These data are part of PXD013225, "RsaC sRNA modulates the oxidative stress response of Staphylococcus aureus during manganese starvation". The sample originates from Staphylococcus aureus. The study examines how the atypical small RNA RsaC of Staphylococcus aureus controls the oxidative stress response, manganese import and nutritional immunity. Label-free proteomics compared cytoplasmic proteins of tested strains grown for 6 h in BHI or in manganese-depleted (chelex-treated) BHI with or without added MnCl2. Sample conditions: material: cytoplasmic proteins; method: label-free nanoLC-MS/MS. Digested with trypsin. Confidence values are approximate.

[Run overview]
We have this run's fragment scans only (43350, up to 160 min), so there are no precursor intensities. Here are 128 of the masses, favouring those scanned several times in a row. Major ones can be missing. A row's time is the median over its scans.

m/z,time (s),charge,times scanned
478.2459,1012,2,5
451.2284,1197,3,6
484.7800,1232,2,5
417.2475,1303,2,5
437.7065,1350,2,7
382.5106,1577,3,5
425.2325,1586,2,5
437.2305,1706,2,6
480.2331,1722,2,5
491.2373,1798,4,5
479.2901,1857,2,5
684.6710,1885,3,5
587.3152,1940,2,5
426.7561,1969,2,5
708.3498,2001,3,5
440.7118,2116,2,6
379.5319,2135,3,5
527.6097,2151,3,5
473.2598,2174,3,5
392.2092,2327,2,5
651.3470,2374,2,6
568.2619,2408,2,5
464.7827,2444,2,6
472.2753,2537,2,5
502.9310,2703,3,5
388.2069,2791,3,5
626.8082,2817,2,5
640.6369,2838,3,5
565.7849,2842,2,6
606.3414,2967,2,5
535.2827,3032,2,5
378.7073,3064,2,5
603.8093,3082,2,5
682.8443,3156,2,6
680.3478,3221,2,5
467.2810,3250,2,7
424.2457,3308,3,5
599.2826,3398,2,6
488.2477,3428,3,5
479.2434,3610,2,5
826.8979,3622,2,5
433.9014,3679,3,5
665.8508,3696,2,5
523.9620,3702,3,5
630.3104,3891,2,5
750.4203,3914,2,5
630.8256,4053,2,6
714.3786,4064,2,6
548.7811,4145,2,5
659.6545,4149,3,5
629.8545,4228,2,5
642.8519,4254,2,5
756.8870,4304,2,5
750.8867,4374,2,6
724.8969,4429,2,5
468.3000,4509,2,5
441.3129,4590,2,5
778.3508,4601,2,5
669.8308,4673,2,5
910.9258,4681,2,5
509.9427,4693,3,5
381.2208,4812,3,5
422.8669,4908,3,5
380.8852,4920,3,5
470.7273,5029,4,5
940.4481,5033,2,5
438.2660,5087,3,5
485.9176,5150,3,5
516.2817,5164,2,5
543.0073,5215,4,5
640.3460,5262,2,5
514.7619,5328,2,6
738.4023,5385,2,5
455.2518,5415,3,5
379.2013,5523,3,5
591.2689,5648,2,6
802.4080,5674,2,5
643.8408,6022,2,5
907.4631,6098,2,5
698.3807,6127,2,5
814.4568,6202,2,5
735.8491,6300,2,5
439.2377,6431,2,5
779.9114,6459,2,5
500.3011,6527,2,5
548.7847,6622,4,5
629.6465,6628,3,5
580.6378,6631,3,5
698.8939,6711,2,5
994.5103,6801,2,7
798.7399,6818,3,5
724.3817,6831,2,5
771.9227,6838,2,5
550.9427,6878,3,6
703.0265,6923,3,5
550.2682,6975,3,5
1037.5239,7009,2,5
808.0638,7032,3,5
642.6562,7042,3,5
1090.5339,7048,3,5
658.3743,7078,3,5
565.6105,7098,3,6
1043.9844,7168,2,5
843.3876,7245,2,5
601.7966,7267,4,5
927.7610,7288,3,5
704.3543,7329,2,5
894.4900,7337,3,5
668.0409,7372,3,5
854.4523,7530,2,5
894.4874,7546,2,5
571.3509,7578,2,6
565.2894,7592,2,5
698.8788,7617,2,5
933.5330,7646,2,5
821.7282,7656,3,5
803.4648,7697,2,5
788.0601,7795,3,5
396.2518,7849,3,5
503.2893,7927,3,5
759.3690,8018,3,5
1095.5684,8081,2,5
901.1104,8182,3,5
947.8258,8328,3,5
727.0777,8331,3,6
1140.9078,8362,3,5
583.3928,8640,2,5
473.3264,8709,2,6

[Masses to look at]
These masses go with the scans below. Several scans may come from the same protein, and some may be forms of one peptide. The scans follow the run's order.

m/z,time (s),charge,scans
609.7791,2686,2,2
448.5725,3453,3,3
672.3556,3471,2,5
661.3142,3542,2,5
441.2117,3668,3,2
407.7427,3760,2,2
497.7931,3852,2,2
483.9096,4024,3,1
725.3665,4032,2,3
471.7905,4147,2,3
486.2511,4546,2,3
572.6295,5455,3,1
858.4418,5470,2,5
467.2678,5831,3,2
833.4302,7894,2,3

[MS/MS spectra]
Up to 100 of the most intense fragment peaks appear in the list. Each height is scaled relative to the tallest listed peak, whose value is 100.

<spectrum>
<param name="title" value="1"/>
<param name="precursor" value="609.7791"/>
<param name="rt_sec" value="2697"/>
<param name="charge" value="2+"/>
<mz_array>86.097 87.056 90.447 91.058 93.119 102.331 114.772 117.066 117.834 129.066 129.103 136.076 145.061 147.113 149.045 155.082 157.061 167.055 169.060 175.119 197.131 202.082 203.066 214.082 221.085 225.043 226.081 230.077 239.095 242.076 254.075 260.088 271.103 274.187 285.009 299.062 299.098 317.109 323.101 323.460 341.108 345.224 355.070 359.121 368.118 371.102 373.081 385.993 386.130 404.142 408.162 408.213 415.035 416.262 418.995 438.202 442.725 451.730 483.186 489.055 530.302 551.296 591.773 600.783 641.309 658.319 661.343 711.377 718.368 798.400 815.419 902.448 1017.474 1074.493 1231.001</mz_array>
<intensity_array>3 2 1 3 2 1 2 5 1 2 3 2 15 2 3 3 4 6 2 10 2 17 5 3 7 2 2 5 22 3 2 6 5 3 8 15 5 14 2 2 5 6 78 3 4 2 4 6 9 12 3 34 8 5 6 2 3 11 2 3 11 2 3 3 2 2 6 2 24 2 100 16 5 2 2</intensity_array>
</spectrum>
Peak identities: 175.119 is y1 +R, 274.187 is y2 +V, 345.224 is y3 +A, 416.262 is y4 +A, 530.302 is y5 +N, 661.343 is y6 +M, 718.368 is y7 +G, 815.419 is y8 +P, 408.213 is y8++, 902.448 is y9 +S, 451.730 is y9++, 1017.474 is y10 +D, 1074.493 is y11 +G, 145.061 is b2 +SG, 202.082 is b3 +G, 317.109 is b4 +D, 404.142 is b5 +S, 798.400 is y8-NH3, 442.725 is y9-H2O++, 299.098 is b4-H2O, 386.130 is b5-H2O, 483.186 is b6-H2O, 117.066 is a2, 155.082 is int. PG, 203.066 is int. DS, 230.077 is int. GGD, 242.076 is int. GDS-H2O, 260.088 is int. GDS, 87.056 is imm(N)
Best candidate: SGGDSPGMNAAVR
How sure: 99%

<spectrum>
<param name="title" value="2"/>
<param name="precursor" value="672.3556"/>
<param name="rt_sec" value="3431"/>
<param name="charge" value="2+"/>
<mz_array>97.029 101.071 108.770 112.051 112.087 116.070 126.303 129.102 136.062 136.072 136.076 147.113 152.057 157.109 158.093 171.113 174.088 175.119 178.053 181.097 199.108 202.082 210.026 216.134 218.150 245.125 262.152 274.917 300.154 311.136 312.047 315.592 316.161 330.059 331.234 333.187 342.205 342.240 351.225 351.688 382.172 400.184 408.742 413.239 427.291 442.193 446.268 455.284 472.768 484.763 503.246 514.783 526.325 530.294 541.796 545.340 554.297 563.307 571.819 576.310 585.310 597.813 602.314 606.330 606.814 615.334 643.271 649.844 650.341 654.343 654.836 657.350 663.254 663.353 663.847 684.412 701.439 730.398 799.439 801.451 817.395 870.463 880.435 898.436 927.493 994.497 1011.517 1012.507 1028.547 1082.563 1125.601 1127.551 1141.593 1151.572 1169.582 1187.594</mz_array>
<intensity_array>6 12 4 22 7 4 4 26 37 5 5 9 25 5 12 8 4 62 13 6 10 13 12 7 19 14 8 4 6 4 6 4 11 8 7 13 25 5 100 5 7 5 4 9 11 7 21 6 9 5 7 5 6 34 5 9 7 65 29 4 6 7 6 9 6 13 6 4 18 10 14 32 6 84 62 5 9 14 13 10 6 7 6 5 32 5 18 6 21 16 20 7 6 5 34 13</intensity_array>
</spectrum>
Peak identities: 175.119 is y1 +R, 262.152 is y2 +S, 333.187 is y3 +A, 446.268 is y4 +L, 545.340 is y5 +V, 701.439 is y6 +R, 408.742 is y7++ +D, 472.768 is y9++ +GA, 571.819 is y11++ +PT, 615.334 is y12++ +S, 202.082 is b3 +GGS, 400.184 is b5 +PT, 643.271 is b8 +GAD, 898.436 is b10 +RV, 1011.517 is b11 +L, 1082.563 is b12 +A, 1169.582 is b13 +S, 585.310 is b13++, 157.109 is y1-H2O, 158.093 is y1-NH3, 245.125 is y2-NH3, 316.161 is y3-NH3, 684.412 is y6-NH3, 799.439 is y7-NH3, 870.463 is y8-NH3, 927.493 is y9-NH3, 1028.547 is y10-NH3, 514.783 is y10-NH3++, 1125.601 is y11-NH3, 563.307 is y11-NH3++, 606.330 is y12-H2O++, 606.814 is y12-NH3++, 382.172 is b5-H2O, 880.435 is b10-H2O, 994.497 is b11-NH3, 1151.572 is b13-H2O, 174.088 is a3, 1141.593 is a13, 663.353 is precursor-H2O++, 663.847 is precursor-NH3++, 171.113 is int. PT-CO, 181.097 is int. PT-H2O, 199.108 is int. PT, 442.193 is int. PTGAD, 112.087 is imm(R-NH3)
Best candidate: GGSPTGADRVLASR
How sure: 99%

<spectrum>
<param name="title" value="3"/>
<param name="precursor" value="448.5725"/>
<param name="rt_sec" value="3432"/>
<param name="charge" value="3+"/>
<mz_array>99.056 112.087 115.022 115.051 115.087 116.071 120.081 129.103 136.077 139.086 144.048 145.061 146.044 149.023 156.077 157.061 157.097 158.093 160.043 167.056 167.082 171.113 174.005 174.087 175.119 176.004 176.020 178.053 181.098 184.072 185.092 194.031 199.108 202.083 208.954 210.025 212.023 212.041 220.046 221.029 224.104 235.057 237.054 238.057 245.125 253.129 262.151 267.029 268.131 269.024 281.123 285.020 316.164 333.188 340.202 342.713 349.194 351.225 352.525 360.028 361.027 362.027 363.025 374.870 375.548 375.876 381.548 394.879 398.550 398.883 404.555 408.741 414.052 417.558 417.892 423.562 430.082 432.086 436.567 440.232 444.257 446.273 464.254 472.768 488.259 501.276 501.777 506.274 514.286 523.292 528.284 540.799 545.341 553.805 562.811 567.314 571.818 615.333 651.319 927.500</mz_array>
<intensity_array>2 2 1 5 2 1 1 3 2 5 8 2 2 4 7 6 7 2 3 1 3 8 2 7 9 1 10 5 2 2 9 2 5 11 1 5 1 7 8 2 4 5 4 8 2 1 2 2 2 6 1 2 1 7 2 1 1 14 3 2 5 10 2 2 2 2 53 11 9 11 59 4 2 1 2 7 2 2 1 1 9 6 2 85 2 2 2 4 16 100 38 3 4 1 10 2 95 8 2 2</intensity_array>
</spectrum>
The same neutral mass as scan 2, at another charge and at about the same time. Recurring here: scan 2's y2, y3, y4, y5, y7++, y9++, y11++ and y12++.
Peak identities: 175.119 is y1 +R, 262.151 is y2 +S, 333.188 is y3 +A, 446.273 is y4 +L, 545.341 is y5 +V, 351.225 is y6++ +R, 408.741 is y7++ +D, 444.257 is y8++ +A, 472.768 is y9++ +G, 523.292 is y10++ +T, 571.818 is y11++ +P, 381.548 is y11+++, 615.333 is y12++ +S, 115.051 is b2 +GG, 202.083 is b3 +S, 158.093 is y1-NH3, 245.125 is y2-NH3, 316.164 is y3-NH3, 342.713 is y6-NH3++, 927.500 is y9-NH3, 464.254 is y9-NH3++, 514.286 is y10-H2O++, 562.811 is y11-H2O++, 184.072 is b3-H2O, 281.123 is b4-H2O, 174.087 is a3, 145.061 is int. GS, 157.097 is int. SP-CO, 167.082 is int. SP-H2O, 171.113 is int. PT-CO, 181.098 is int. PT-H2O, 185.092 is int. SP, 199.108 is int. PT, 112.087 is imm(R-NH3)
Best candidate: GGSPTGADRVLASR
How sure: 99%

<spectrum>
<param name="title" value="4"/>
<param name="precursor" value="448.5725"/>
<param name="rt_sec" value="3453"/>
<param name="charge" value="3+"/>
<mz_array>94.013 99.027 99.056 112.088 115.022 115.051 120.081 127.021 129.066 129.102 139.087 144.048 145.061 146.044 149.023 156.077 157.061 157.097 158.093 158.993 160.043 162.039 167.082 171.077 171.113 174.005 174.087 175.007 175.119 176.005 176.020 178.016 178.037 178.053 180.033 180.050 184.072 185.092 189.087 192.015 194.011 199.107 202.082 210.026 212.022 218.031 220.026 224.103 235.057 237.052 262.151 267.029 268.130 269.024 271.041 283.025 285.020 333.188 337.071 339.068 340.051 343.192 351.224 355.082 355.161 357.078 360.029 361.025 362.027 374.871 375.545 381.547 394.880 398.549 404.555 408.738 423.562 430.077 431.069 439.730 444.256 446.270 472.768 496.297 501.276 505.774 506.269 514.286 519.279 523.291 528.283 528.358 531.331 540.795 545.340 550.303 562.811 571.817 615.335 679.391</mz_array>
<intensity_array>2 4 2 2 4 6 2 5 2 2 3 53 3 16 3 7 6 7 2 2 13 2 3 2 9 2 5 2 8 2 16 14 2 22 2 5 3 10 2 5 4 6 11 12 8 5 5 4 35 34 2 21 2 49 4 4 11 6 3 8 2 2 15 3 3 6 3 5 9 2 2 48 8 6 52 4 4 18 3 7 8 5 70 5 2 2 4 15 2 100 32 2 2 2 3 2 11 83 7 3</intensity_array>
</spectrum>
Same precursor as scan 3 and at about the same time. Recurring here: that scan's y6++, y7++, y8++, y9++, y10++, y11++, y11+++ and y12++.
Peak identities: 175.119 is y1 +R, 262.151 is y2 +S, 333.188 is y3 +A, 446.270 is y4 +L, 545.340 is y5 +V, 351.224 is y6++ +R, 408.738 is y7++ +D, 444.256 is y8++ +A, 472.768 is y9++ +G, 523.291 is y10++ +T, 571.817 is y11++ +P, 381.547 is y11+++, 615.335 is y12++ +S, 115.051 is b2 +GG, 202.082 is b3 +S, 506.269 is b11++, 158.093 is y1-NH3, 514.286 is y10-H2O++, 562.811 is y11-H2O++, 184.072 is b3-H2O, 174.087 is a3, 112.088 is imm(R-NH3)
Best candidate: GGSPTGADRVLASR
How sure: 99%

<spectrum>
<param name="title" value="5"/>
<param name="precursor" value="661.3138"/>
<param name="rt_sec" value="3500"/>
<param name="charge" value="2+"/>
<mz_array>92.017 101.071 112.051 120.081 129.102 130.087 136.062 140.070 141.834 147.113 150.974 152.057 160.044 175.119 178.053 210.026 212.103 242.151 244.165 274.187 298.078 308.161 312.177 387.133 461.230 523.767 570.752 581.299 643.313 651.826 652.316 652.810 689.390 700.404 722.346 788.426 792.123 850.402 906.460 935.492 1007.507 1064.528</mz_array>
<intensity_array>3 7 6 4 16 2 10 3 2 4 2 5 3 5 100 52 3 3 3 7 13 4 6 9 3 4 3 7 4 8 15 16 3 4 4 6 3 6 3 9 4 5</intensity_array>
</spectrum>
Peak identities: 175.119 is y1 +R, 274.187 is y2 +V, 788.426 is y6, 935.492 is y7 +F, 1064.528 is y8 +E, 581.299 is y9++ +P, 387.133 is b3 +C[Carbamidomethyl]PE, 523.767 is y8-H2O++, 652.316 is precursor-H2O++, 101.071 is imm(Q), 120.081 is imm(F)
Best candidate: C[Carbamidomethyl]PEFKEQEVR
How sure: 99%

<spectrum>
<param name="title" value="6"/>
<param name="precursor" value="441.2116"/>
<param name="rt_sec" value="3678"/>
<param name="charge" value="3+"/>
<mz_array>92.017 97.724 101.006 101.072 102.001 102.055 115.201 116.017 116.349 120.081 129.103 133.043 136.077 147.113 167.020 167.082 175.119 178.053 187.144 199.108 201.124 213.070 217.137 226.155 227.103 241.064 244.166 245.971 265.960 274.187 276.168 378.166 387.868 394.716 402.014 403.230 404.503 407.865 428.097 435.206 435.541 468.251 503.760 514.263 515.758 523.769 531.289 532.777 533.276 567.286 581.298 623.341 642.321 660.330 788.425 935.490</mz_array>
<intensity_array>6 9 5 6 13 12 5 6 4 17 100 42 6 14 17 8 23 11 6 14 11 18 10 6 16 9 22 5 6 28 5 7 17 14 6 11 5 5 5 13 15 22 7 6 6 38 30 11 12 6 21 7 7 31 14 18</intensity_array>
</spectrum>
The same neutral mass as scan 5, in a different charge state, but 3 min later. Recurring here: that scan's y1, y2, y6, y7 and y9++.
Peak identities: 175.119 is y1 +R, 274.187 is y2 +V, 403.230 is y3 +E, 531.289 is y4 +Q, 660.330 is y5 +E, 788.425 is y6 +K, 394.716 is y6++, 935.490 is y7 +F, 468.251 is y7++, 532.777 is y8++ +E, 581.298 is y9++ +P, 387.868 is y9+++, 514.263 is y4-NH3, 642.321 is y5-H2O, 523.769 is y8-H2O++, 133.043 is a1, 435.206 is precursor-H2O+++, 199.108 is int. PE-CO, 227.103 is int. PE, 276.168 is int. FK, 101.072 is imm(Q), 102.055 is imm(E), 120.081 is imm(F), 435.541 is precursor-H2O+++ isotope, 533.276 is y8++ isotope
Best candidate: C[Carbamidomethyl]PEFKEQEVR
How sure: 99%

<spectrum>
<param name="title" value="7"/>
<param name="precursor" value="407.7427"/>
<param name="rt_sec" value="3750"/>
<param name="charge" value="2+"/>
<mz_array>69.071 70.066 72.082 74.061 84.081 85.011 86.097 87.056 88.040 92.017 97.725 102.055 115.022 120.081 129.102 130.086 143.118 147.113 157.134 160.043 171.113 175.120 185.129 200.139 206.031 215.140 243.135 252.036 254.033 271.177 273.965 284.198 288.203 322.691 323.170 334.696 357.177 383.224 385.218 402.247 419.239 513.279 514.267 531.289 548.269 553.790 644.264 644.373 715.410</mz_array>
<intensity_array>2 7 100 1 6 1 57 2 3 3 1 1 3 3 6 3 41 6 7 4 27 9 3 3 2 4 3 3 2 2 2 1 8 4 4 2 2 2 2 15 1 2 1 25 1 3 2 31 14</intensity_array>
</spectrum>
Peak identities: 175.120 is y1 +R, 288.203 is y2 +L, 402.247 is y3 +N, 531.289 is y4 +E, 644.373 is y5 +I, 322.691 is y5++, 715.410 is y6 +A, 171.113 is b2 +VA, 284.198 is b3 +I, 271.177 is y2-NH3, 385.218 is y3-NH3, 513.279 is y4-H2O, 514.267 is y4-NH3, 143.118 is a2, 157.134 is int. AI-CO, 185.129 is int. AI, 215.140 is int. IE-CO, 243.135 is int. IE, 357.177 is int. IEN, 72.082 is imm(V), 86.097 is imm(L/I), 87.056 is imm(N), 102.055 is imm(E)
Best candidate: VAIENLR
How sure: 98%

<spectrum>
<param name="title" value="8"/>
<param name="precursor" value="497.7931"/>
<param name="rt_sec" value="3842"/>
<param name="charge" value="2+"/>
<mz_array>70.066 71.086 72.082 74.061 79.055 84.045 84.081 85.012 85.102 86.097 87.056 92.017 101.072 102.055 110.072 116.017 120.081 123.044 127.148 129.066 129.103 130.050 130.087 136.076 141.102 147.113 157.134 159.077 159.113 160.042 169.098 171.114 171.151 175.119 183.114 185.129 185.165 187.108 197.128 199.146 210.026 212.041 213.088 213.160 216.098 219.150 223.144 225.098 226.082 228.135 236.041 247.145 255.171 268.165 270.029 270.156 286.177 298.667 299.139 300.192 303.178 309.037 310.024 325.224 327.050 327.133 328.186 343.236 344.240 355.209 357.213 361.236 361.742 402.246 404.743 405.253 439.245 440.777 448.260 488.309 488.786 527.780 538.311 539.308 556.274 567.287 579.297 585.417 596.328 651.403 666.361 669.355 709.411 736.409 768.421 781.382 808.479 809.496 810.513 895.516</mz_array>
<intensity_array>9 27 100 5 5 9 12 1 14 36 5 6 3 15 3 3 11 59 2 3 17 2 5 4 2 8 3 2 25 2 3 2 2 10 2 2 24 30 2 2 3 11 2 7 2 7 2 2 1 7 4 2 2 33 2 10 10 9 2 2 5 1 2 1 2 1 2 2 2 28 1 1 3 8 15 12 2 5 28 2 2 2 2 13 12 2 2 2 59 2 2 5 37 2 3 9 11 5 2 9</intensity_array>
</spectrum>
Peak identities: 175.119 is y1 +R, 303.178 is y2 +Q, 402.246 is y3 +V, 539.308 is y4 +H, 270.156 is y4++, 596.328 is y5 +G, 298.667 is y5++, 709.411 is y6 +L, 355.209 is y6++, 808.479 is y7 +V, 404.743 is y7++, 895.516 is y8 +S, 448.260 is y8++, 187.108 is b2 +VS, 286.177 is b3 +V, 579.297 is y5-NH3, 169.098 is b2-H2O, 268.165 is b3-H2O, 159.113 is a2, 488.786 is precursor-H2O++, 171.114 is int. LG, 185.165 is int. VL-CO, 213.160 is int. VL, 228.135 is int. VQ, 300.192 is int. SVL, 357.213 is int. SVLG, 72.082 is imm(V), 84.045 is imm(Q-NH3), 86.097 is imm(L/I), 101.072 is imm(Q), 110.072 is imm(H)
Best candidate: VSVLGHVQR
How sure: 99%

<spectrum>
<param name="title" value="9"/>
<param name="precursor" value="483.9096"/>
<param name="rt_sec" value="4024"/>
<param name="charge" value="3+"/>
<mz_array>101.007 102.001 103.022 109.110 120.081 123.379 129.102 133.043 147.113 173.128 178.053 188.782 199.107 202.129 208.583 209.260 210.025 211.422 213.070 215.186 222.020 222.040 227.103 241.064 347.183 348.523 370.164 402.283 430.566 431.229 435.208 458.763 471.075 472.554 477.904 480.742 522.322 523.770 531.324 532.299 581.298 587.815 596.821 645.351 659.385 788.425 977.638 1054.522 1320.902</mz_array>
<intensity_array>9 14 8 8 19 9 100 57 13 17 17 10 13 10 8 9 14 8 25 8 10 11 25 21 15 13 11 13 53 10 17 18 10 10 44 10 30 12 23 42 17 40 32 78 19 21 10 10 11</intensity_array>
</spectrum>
Relative to scan 6, this peptide measures about 128.09 Da heavier. Moved by the same mass, divided by the ion's charge: scan 6's y2 to 402.283 (y3 here), y3 to 531.324 (y4 here), y4 to 659.385 (y5 here), y5 to 788.425 (y6 here), y6++ to 458.763 (y7++ here).
Peak identities: 147.113 is y1 +K, 402.283 is y3 +VR, 531.324 is y4 +E, 659.385 is y5 +Q, 788.425 is y6 +E, 458.763 is y7++ +K, 532.299 is y8++ +F, 596.821 is y9++ +E, 645.351 is y10++ +P, 430.566 is y10+++, 129.102 is y1-H2O, 587.815 is y9-H2O++, 133.043 is a1, 477.904 is precursor-H2O+++, 199.107 is int. PE-CO, 227.103 is int. PE, 120.081 is imm(F)
Best candidate: C[Carbamidomethyl]PEFKEQEVRK
How sure: 99%

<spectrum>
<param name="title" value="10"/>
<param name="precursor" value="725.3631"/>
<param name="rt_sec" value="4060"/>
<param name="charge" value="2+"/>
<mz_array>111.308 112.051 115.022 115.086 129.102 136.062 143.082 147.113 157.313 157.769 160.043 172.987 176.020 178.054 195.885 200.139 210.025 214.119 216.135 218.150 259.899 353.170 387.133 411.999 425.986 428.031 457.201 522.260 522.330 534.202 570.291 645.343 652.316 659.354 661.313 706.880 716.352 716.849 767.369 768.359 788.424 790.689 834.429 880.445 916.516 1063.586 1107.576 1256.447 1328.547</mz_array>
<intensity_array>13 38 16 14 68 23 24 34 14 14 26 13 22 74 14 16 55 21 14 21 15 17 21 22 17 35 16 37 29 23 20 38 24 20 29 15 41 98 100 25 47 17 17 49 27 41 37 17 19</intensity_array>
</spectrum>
Same neutral mass as scan 9, in a different charge state. The peaks in common include scan 9's y1, y6 and y10++.
Peak identities: 147.113 is y1 +K, 788.424 is y6, 916.516 is y7 +K, 1063.586 is y8 +F, 645.343 is y10++ +PE, 387.133 is b3 +C[Carbamidomethyl]PE, 534.202 is b4 +F, 652.316 is b10++, 129.102 is y1-H2O, 716.352 is precursor-H2O++, 716.849 is precursor-NH3++
Best candidate: C[Carbamidomethyl]PEFKEQEVRK
How sure: 99%

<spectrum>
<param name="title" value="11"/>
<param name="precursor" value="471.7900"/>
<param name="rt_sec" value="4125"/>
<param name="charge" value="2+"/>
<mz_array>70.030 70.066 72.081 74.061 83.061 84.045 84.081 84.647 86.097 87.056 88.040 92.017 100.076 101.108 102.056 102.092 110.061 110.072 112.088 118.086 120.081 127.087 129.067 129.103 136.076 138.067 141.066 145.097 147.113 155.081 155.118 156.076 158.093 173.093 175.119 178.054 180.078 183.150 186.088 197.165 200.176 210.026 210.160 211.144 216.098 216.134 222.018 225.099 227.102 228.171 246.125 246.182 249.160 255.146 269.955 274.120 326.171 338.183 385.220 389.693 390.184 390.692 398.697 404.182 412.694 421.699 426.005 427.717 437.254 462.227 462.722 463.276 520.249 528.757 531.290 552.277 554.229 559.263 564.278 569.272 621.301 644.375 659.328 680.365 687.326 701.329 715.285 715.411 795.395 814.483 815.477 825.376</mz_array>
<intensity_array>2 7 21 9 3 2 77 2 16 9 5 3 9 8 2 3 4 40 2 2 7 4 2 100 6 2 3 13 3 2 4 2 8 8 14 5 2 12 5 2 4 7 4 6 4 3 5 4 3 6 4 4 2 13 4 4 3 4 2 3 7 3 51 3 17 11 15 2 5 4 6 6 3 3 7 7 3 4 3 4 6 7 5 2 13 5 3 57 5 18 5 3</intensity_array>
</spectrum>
Compared with scan 7, the neutral mass is about 128.09 Da heavier. Recurring here: that scan's y1, y4, y5 and y6.
Peak identities: 175.119 is y1 +R, 531.290 is y4 +ENL, 644.375 is y5 +I, 715.411 is y6 +A, 814.483 is y7 +V, 228.171 is b2 +KV, 158.093 is y1-NH3, 385.220 is y3-NH3, 210.160 is b2-H2O, 211.144 is b2-NH3, 101.108 is a1, 200.176 is a2, 463.276 is precursor-NH3++, 72.081 is imm(V), 84.045 is imm(E-H2O), 84.081 is imm(K-NH3), 86.097 is imm(L/I), 87.056 is imm(N), 102.056 is imm(E), 112.088 is imm(R-NH3)
Best candidate: KVAIENLR
How sure: 99%

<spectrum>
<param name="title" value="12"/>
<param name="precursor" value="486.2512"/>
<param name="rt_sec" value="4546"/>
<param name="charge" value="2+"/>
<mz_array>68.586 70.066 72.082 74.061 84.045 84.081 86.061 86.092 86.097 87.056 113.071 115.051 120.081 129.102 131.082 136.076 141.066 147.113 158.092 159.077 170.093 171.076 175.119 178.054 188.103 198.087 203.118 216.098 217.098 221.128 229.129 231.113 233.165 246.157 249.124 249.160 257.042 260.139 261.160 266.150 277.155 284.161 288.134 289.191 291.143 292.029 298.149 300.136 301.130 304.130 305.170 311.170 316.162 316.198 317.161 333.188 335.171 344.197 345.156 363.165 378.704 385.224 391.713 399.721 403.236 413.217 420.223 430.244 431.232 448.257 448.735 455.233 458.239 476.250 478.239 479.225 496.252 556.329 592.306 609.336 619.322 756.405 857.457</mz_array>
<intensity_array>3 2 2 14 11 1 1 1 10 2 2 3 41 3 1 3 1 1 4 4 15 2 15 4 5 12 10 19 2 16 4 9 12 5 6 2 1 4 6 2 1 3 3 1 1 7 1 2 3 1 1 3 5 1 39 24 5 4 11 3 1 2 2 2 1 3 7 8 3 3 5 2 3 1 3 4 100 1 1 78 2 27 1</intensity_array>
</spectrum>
Peak identities: 175.119 is y1 +R, 246.157 is y2 +A, 333.188 is y3 +S, 496.252 is y4 +Y, 609.336 is y5 +L, 305.170 is y5++, 756.405 is y6 +F, 378.704 is y6++, 857.457 is y7 +T, 115.051 is b2 +GG, 216.098 is b3 +T, 363.165 is b4 +F, 476.250 is b5 +L, 158.092 is y1-NH3, 229.129 is y2-NH3, 316.162 is y3-NH3, 478.239 is y4-H2O, 479.225 is y4-NH3, 592.306 is y5-NH3, 420.223 is y7-H2O++, 448.735 is y8-H2O++, 198.087 is b3-H2O, 345.156 is b4-H2O, 458.239 is b5-H2O, 87.056 is a2, 188.103 is a3, 335.171 is a4, 448.257 is a5, 131.082 is int. GT-CO, 141.066 is int. GT-H2O, 159.077 is int. GT, 221.128 is int. TF-CO, 231.113 is int. TF-H2O, 233.165 is int. FL-CO, 249.124 is int. TF, 249.160 is int. LY-CO, 261.160 is int. FL, 277.155 is int. LY, 74.061 is imm(T), 86.097 is imm(L/I), 120.081 is imm(F), 136.076 is imm(Y)
Best candidate: GGTFLYSAR
How sure: 99%

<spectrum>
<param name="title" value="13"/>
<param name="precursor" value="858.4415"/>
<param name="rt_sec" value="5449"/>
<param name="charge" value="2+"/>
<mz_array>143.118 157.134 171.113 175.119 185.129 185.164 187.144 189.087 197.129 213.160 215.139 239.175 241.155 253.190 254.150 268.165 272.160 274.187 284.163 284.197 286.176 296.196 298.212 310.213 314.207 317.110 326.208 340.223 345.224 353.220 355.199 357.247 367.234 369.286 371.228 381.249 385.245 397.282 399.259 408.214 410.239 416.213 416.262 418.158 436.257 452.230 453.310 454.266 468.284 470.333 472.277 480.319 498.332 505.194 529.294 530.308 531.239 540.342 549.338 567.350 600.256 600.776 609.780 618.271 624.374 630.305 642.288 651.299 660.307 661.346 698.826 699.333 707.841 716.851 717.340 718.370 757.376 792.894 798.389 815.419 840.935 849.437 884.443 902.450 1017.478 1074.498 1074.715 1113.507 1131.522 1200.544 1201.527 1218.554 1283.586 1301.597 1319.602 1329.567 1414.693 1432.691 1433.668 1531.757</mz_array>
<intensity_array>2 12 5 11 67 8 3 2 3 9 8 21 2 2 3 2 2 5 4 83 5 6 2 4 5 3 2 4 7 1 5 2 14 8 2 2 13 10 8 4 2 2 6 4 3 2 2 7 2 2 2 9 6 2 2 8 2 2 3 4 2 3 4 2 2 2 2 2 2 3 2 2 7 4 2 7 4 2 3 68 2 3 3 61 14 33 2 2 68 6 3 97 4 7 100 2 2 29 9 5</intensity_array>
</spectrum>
Against scan 1, the neutral mass is about 497.32 Da heavier. Recurring here: that scan's y4, y5, y6, y7, y8, y9, y10 and y11.
Peak identities: 175.119 is y1 +R, 274.187 is y2 +V, 345.224 is y3 +A, 416.262 is y4 +A, 530.308 is y5 +N, 661.346 is y6 +M, 718.370 is y7 +G, 815.419 is y8 +P, 902.450 is y9 +S, 1017.478 is y10 +D, 1074.498 is y11 +G, 1131.522 is y12 +G, 1218.554 is y13 +S, 609.780 is y13++, 1319.602 is y14 +T, 660.307 is y14++, 1432.691 is y15 +L, 716.851 is y15++, 1531.757 is y16 +V, 185.129 is b2 +IA, 284.197 is b3 +V, 397.282 is b4 +L, 498.332 is b5 +T, 798.389 is y8-NH3, 884.443 is y9-H2O, 1113.507 is y12-H2O, 1200.544 is y13-H2O, 1201.527 is y13-NH3, 600.776 is y13-H2O++, 1301.597 is y14-H2O, 651.299 is y14-H2O++, 707.841 is y15-H2O++, 757.376 is y16-H2O++, 792.894 is y17-H2O++, 480.319 is b5-H2O, 567.350 is b6-H2O, 624.374 is b7-H2O, 1283.586 is b14-NH3, 157.134 is a2, 369.286 is a4, 470.333 is a5, 849.437 is precursor-H2O++, 143.118 is int. AV-CO, 171.113 is int. AV, 185.164 is int. VL-CO, 187.144 is int. LT-CO, 189.087 is int. TS, 197.129 is int. LT-H2O, 213.160 is int. VL, 215.139 is int. LT, 296.196 is int. VLT-H2O, 314.207 is int. VLT, 317.110 is int. SGGD, 385.245 is int. AVLT
Best candidate: IAVLTSGGDSPGMNAAVR
How sure: 99%

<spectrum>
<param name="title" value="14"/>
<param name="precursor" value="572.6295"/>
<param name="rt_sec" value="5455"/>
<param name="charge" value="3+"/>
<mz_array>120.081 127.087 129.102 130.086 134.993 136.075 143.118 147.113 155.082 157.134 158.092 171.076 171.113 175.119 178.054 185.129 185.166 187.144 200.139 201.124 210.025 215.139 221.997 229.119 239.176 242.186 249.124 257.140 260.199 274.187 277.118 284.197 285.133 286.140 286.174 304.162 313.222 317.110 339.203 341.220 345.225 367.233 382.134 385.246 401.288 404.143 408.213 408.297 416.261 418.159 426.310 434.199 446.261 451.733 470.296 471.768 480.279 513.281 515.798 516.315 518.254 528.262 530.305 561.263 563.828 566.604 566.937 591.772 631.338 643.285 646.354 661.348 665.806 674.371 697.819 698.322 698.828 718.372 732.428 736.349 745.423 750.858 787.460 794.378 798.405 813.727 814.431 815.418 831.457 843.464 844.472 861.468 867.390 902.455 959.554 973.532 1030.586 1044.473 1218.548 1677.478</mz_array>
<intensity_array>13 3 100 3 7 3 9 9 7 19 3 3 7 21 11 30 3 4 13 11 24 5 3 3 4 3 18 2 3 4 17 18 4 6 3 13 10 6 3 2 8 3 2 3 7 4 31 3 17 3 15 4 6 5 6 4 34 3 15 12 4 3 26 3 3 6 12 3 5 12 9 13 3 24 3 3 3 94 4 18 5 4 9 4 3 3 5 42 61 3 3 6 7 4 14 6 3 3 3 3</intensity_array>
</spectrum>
Same neutral mass as scan 13, in a different charge state and at about the same time. The peaks in common include that scan's y3, y4, y5, y6, y7, y8, y9 and y13.
Peak identities: 175.119 is y1 +R, 274.187 is y2 +V, 345.225 is y3 +A, 416.261 is y4 +A, 530.305 is y5 +N, 661.348 is y6 +M, 718.372 is y7 +G, 815.418 is y8 +P, 408.213 is y8++, 902.455 is y9 +S, 451.733 is y9++, 1218.548 is y13, 185.129 is b2 +IA, 284.197 is b3 +V, 814.431 is b9, 158.092 is y1-NH3, 513.281 is y5-NH3, 257.140 is y5-NH3++, 157.134 is a2, 317.110 is int. SGGD, 385.246 is int. AVLT
Best candidate: IAVLTSGGDSPGMNAAVR
How sure: 98%
Looks chimeric with: LAKISDDIIR/2 at m/z 572.34, with 313.222 is b3, 401.288 is y3, 426.310 is b4, 516.315 is y4, 631.338 is y5, 831.457 is y7, 959.554 is y8, 1030.586 is y9

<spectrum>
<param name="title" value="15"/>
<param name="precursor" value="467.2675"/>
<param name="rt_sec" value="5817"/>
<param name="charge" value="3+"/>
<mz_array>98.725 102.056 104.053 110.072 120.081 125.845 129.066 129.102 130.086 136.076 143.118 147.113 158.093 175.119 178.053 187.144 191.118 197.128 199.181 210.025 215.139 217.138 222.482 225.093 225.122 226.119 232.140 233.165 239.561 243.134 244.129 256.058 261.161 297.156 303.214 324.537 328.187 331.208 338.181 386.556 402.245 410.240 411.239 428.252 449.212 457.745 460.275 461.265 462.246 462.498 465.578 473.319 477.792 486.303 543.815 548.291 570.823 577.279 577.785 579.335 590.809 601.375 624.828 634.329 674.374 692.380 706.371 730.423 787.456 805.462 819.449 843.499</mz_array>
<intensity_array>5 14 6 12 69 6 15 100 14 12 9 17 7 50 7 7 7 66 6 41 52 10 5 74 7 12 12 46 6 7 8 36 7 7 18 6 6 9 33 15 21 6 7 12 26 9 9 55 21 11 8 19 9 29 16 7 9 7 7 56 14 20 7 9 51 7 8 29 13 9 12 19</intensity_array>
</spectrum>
Peak identities: 175.119 is y1 +R, 303.214 is y2 +K, 473.319 is y4 +GI, 601.375 is y5 +Q, 730.423 is y6 +E, 843.499 is y7 +I, 486.303 is y8++ +K, 543.815 is y9++ +D, 579.335 is y10++ +A, 386.556 is y10+++, 243.134 is b2 +EI, 158.093 is y1-NH3, 477.792 is y8-NH3++, 570.823 is y10-NH3++, 225.122 is b2-H2O, 102.056 is a1, 215.139 is a2, 461.265 is precursor-H2O+++, 428.252 is int. IADK
Best candidate: EIADKIEQGIKR
How sure: 99%

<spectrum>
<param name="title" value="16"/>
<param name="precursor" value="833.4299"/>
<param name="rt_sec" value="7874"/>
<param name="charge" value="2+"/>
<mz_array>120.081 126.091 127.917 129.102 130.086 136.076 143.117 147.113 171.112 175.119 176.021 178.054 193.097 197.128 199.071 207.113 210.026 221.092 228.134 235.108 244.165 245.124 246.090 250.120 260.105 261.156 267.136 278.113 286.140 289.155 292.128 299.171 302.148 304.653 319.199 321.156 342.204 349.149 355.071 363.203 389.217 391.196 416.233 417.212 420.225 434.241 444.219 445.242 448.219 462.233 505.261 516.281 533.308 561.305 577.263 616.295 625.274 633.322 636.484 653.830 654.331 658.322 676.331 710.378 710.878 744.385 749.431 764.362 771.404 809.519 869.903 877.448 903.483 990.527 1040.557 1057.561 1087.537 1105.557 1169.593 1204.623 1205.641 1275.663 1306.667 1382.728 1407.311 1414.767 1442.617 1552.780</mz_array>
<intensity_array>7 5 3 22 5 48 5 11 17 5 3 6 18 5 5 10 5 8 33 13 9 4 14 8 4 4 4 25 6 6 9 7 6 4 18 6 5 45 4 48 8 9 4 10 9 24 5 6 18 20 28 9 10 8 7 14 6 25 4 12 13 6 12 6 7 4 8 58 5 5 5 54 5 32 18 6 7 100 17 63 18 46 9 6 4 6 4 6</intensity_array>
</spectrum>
Peak identities: 147.113 is y1 +K, 319.199 is y3 +TA, 505.261 is y5 +GE, 633.322 is y6 +Q, 764.362 is y7 +M, 877.448 is y8 +L, 990.527 is y9 +L, 1105.557 is y10 +D, 1204.623 is y11 +V, 1275.663 is y12 +A, 1552.780 is y15 +GGY, 171.112 is b2 +LG, 228.134 is b3 +G, 391.196 is b4 +Y, 462.233 is b5 +A, 561.305 is b6 +V, 676.331 is b7 +D, 129.102 is y1-H2O, 130.086 is y1-NH3, 616.295 is y6-NH3, 1087.537 is y10-H2O, 444.219 is b5-H2O, 658.322 is b7-H2O, 771.404 is b8-H2O, 143.117 is a2, 363.203 is a4, 434.241 is a5, 533.308 is a6, 193.097 is int. GY-CO, 207.113 is int. YA-CO, 221.092 is int. GY, 235.108 is int. YA, 260.105 is int. MQ, 278.113 is int. GGY, 286.140 is int. AVD, 292.128 is int. GYA, 342.204 is int. DLL, 349.149 is int. GGYA, 136.076 is imm(Y)
Best candidate: LGGYAVDLLMQGETAK
How sure: 99%

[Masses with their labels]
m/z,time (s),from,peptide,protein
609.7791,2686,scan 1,SGGDSPGMNAAVR,pfkA
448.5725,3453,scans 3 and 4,GGSPTGADRVLASR,pfkA
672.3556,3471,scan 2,GGSPTGADRVLASR,pfkA
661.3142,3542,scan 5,C[Carbamidomethyl]PEFKEQEVR,pfkA
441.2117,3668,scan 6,C[Carbamidomethyl]PEFKEQEVR,pfkA
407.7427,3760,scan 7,VAIENLR,pfkA
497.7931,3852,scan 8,VSVLGHVQR,pfkA
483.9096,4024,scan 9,C[Carbamidomethyl]PEFKEQEVRK,pfkA
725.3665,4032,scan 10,C[Carbamidomethyl]PEFKEQEVRK,pfkA
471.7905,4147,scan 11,KVAIENLR,pfkA
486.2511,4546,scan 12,GGTFLYSAR,pfkA
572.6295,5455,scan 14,IAVLTSGGDSPGMNAAVR,pfkA
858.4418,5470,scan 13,IAVLTSGGDSPGMNAAVR,pfkA
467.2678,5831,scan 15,EIADKIEQGIKR,pfkA
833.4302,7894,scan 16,LGGYAVDLLMQGETAK,pfkA

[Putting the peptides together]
- Scans 1, 2, 3, 4, 5, 6, 7, 8, 9, 10, 11, 12, 13, 14, 15 and 16: 11 peptides of ATP-dependent 6-phosphofructokinase (pfkA, P65694). These scans cover residues 4-21, 64-90, 202-213 and 246-284 of its 322 residues.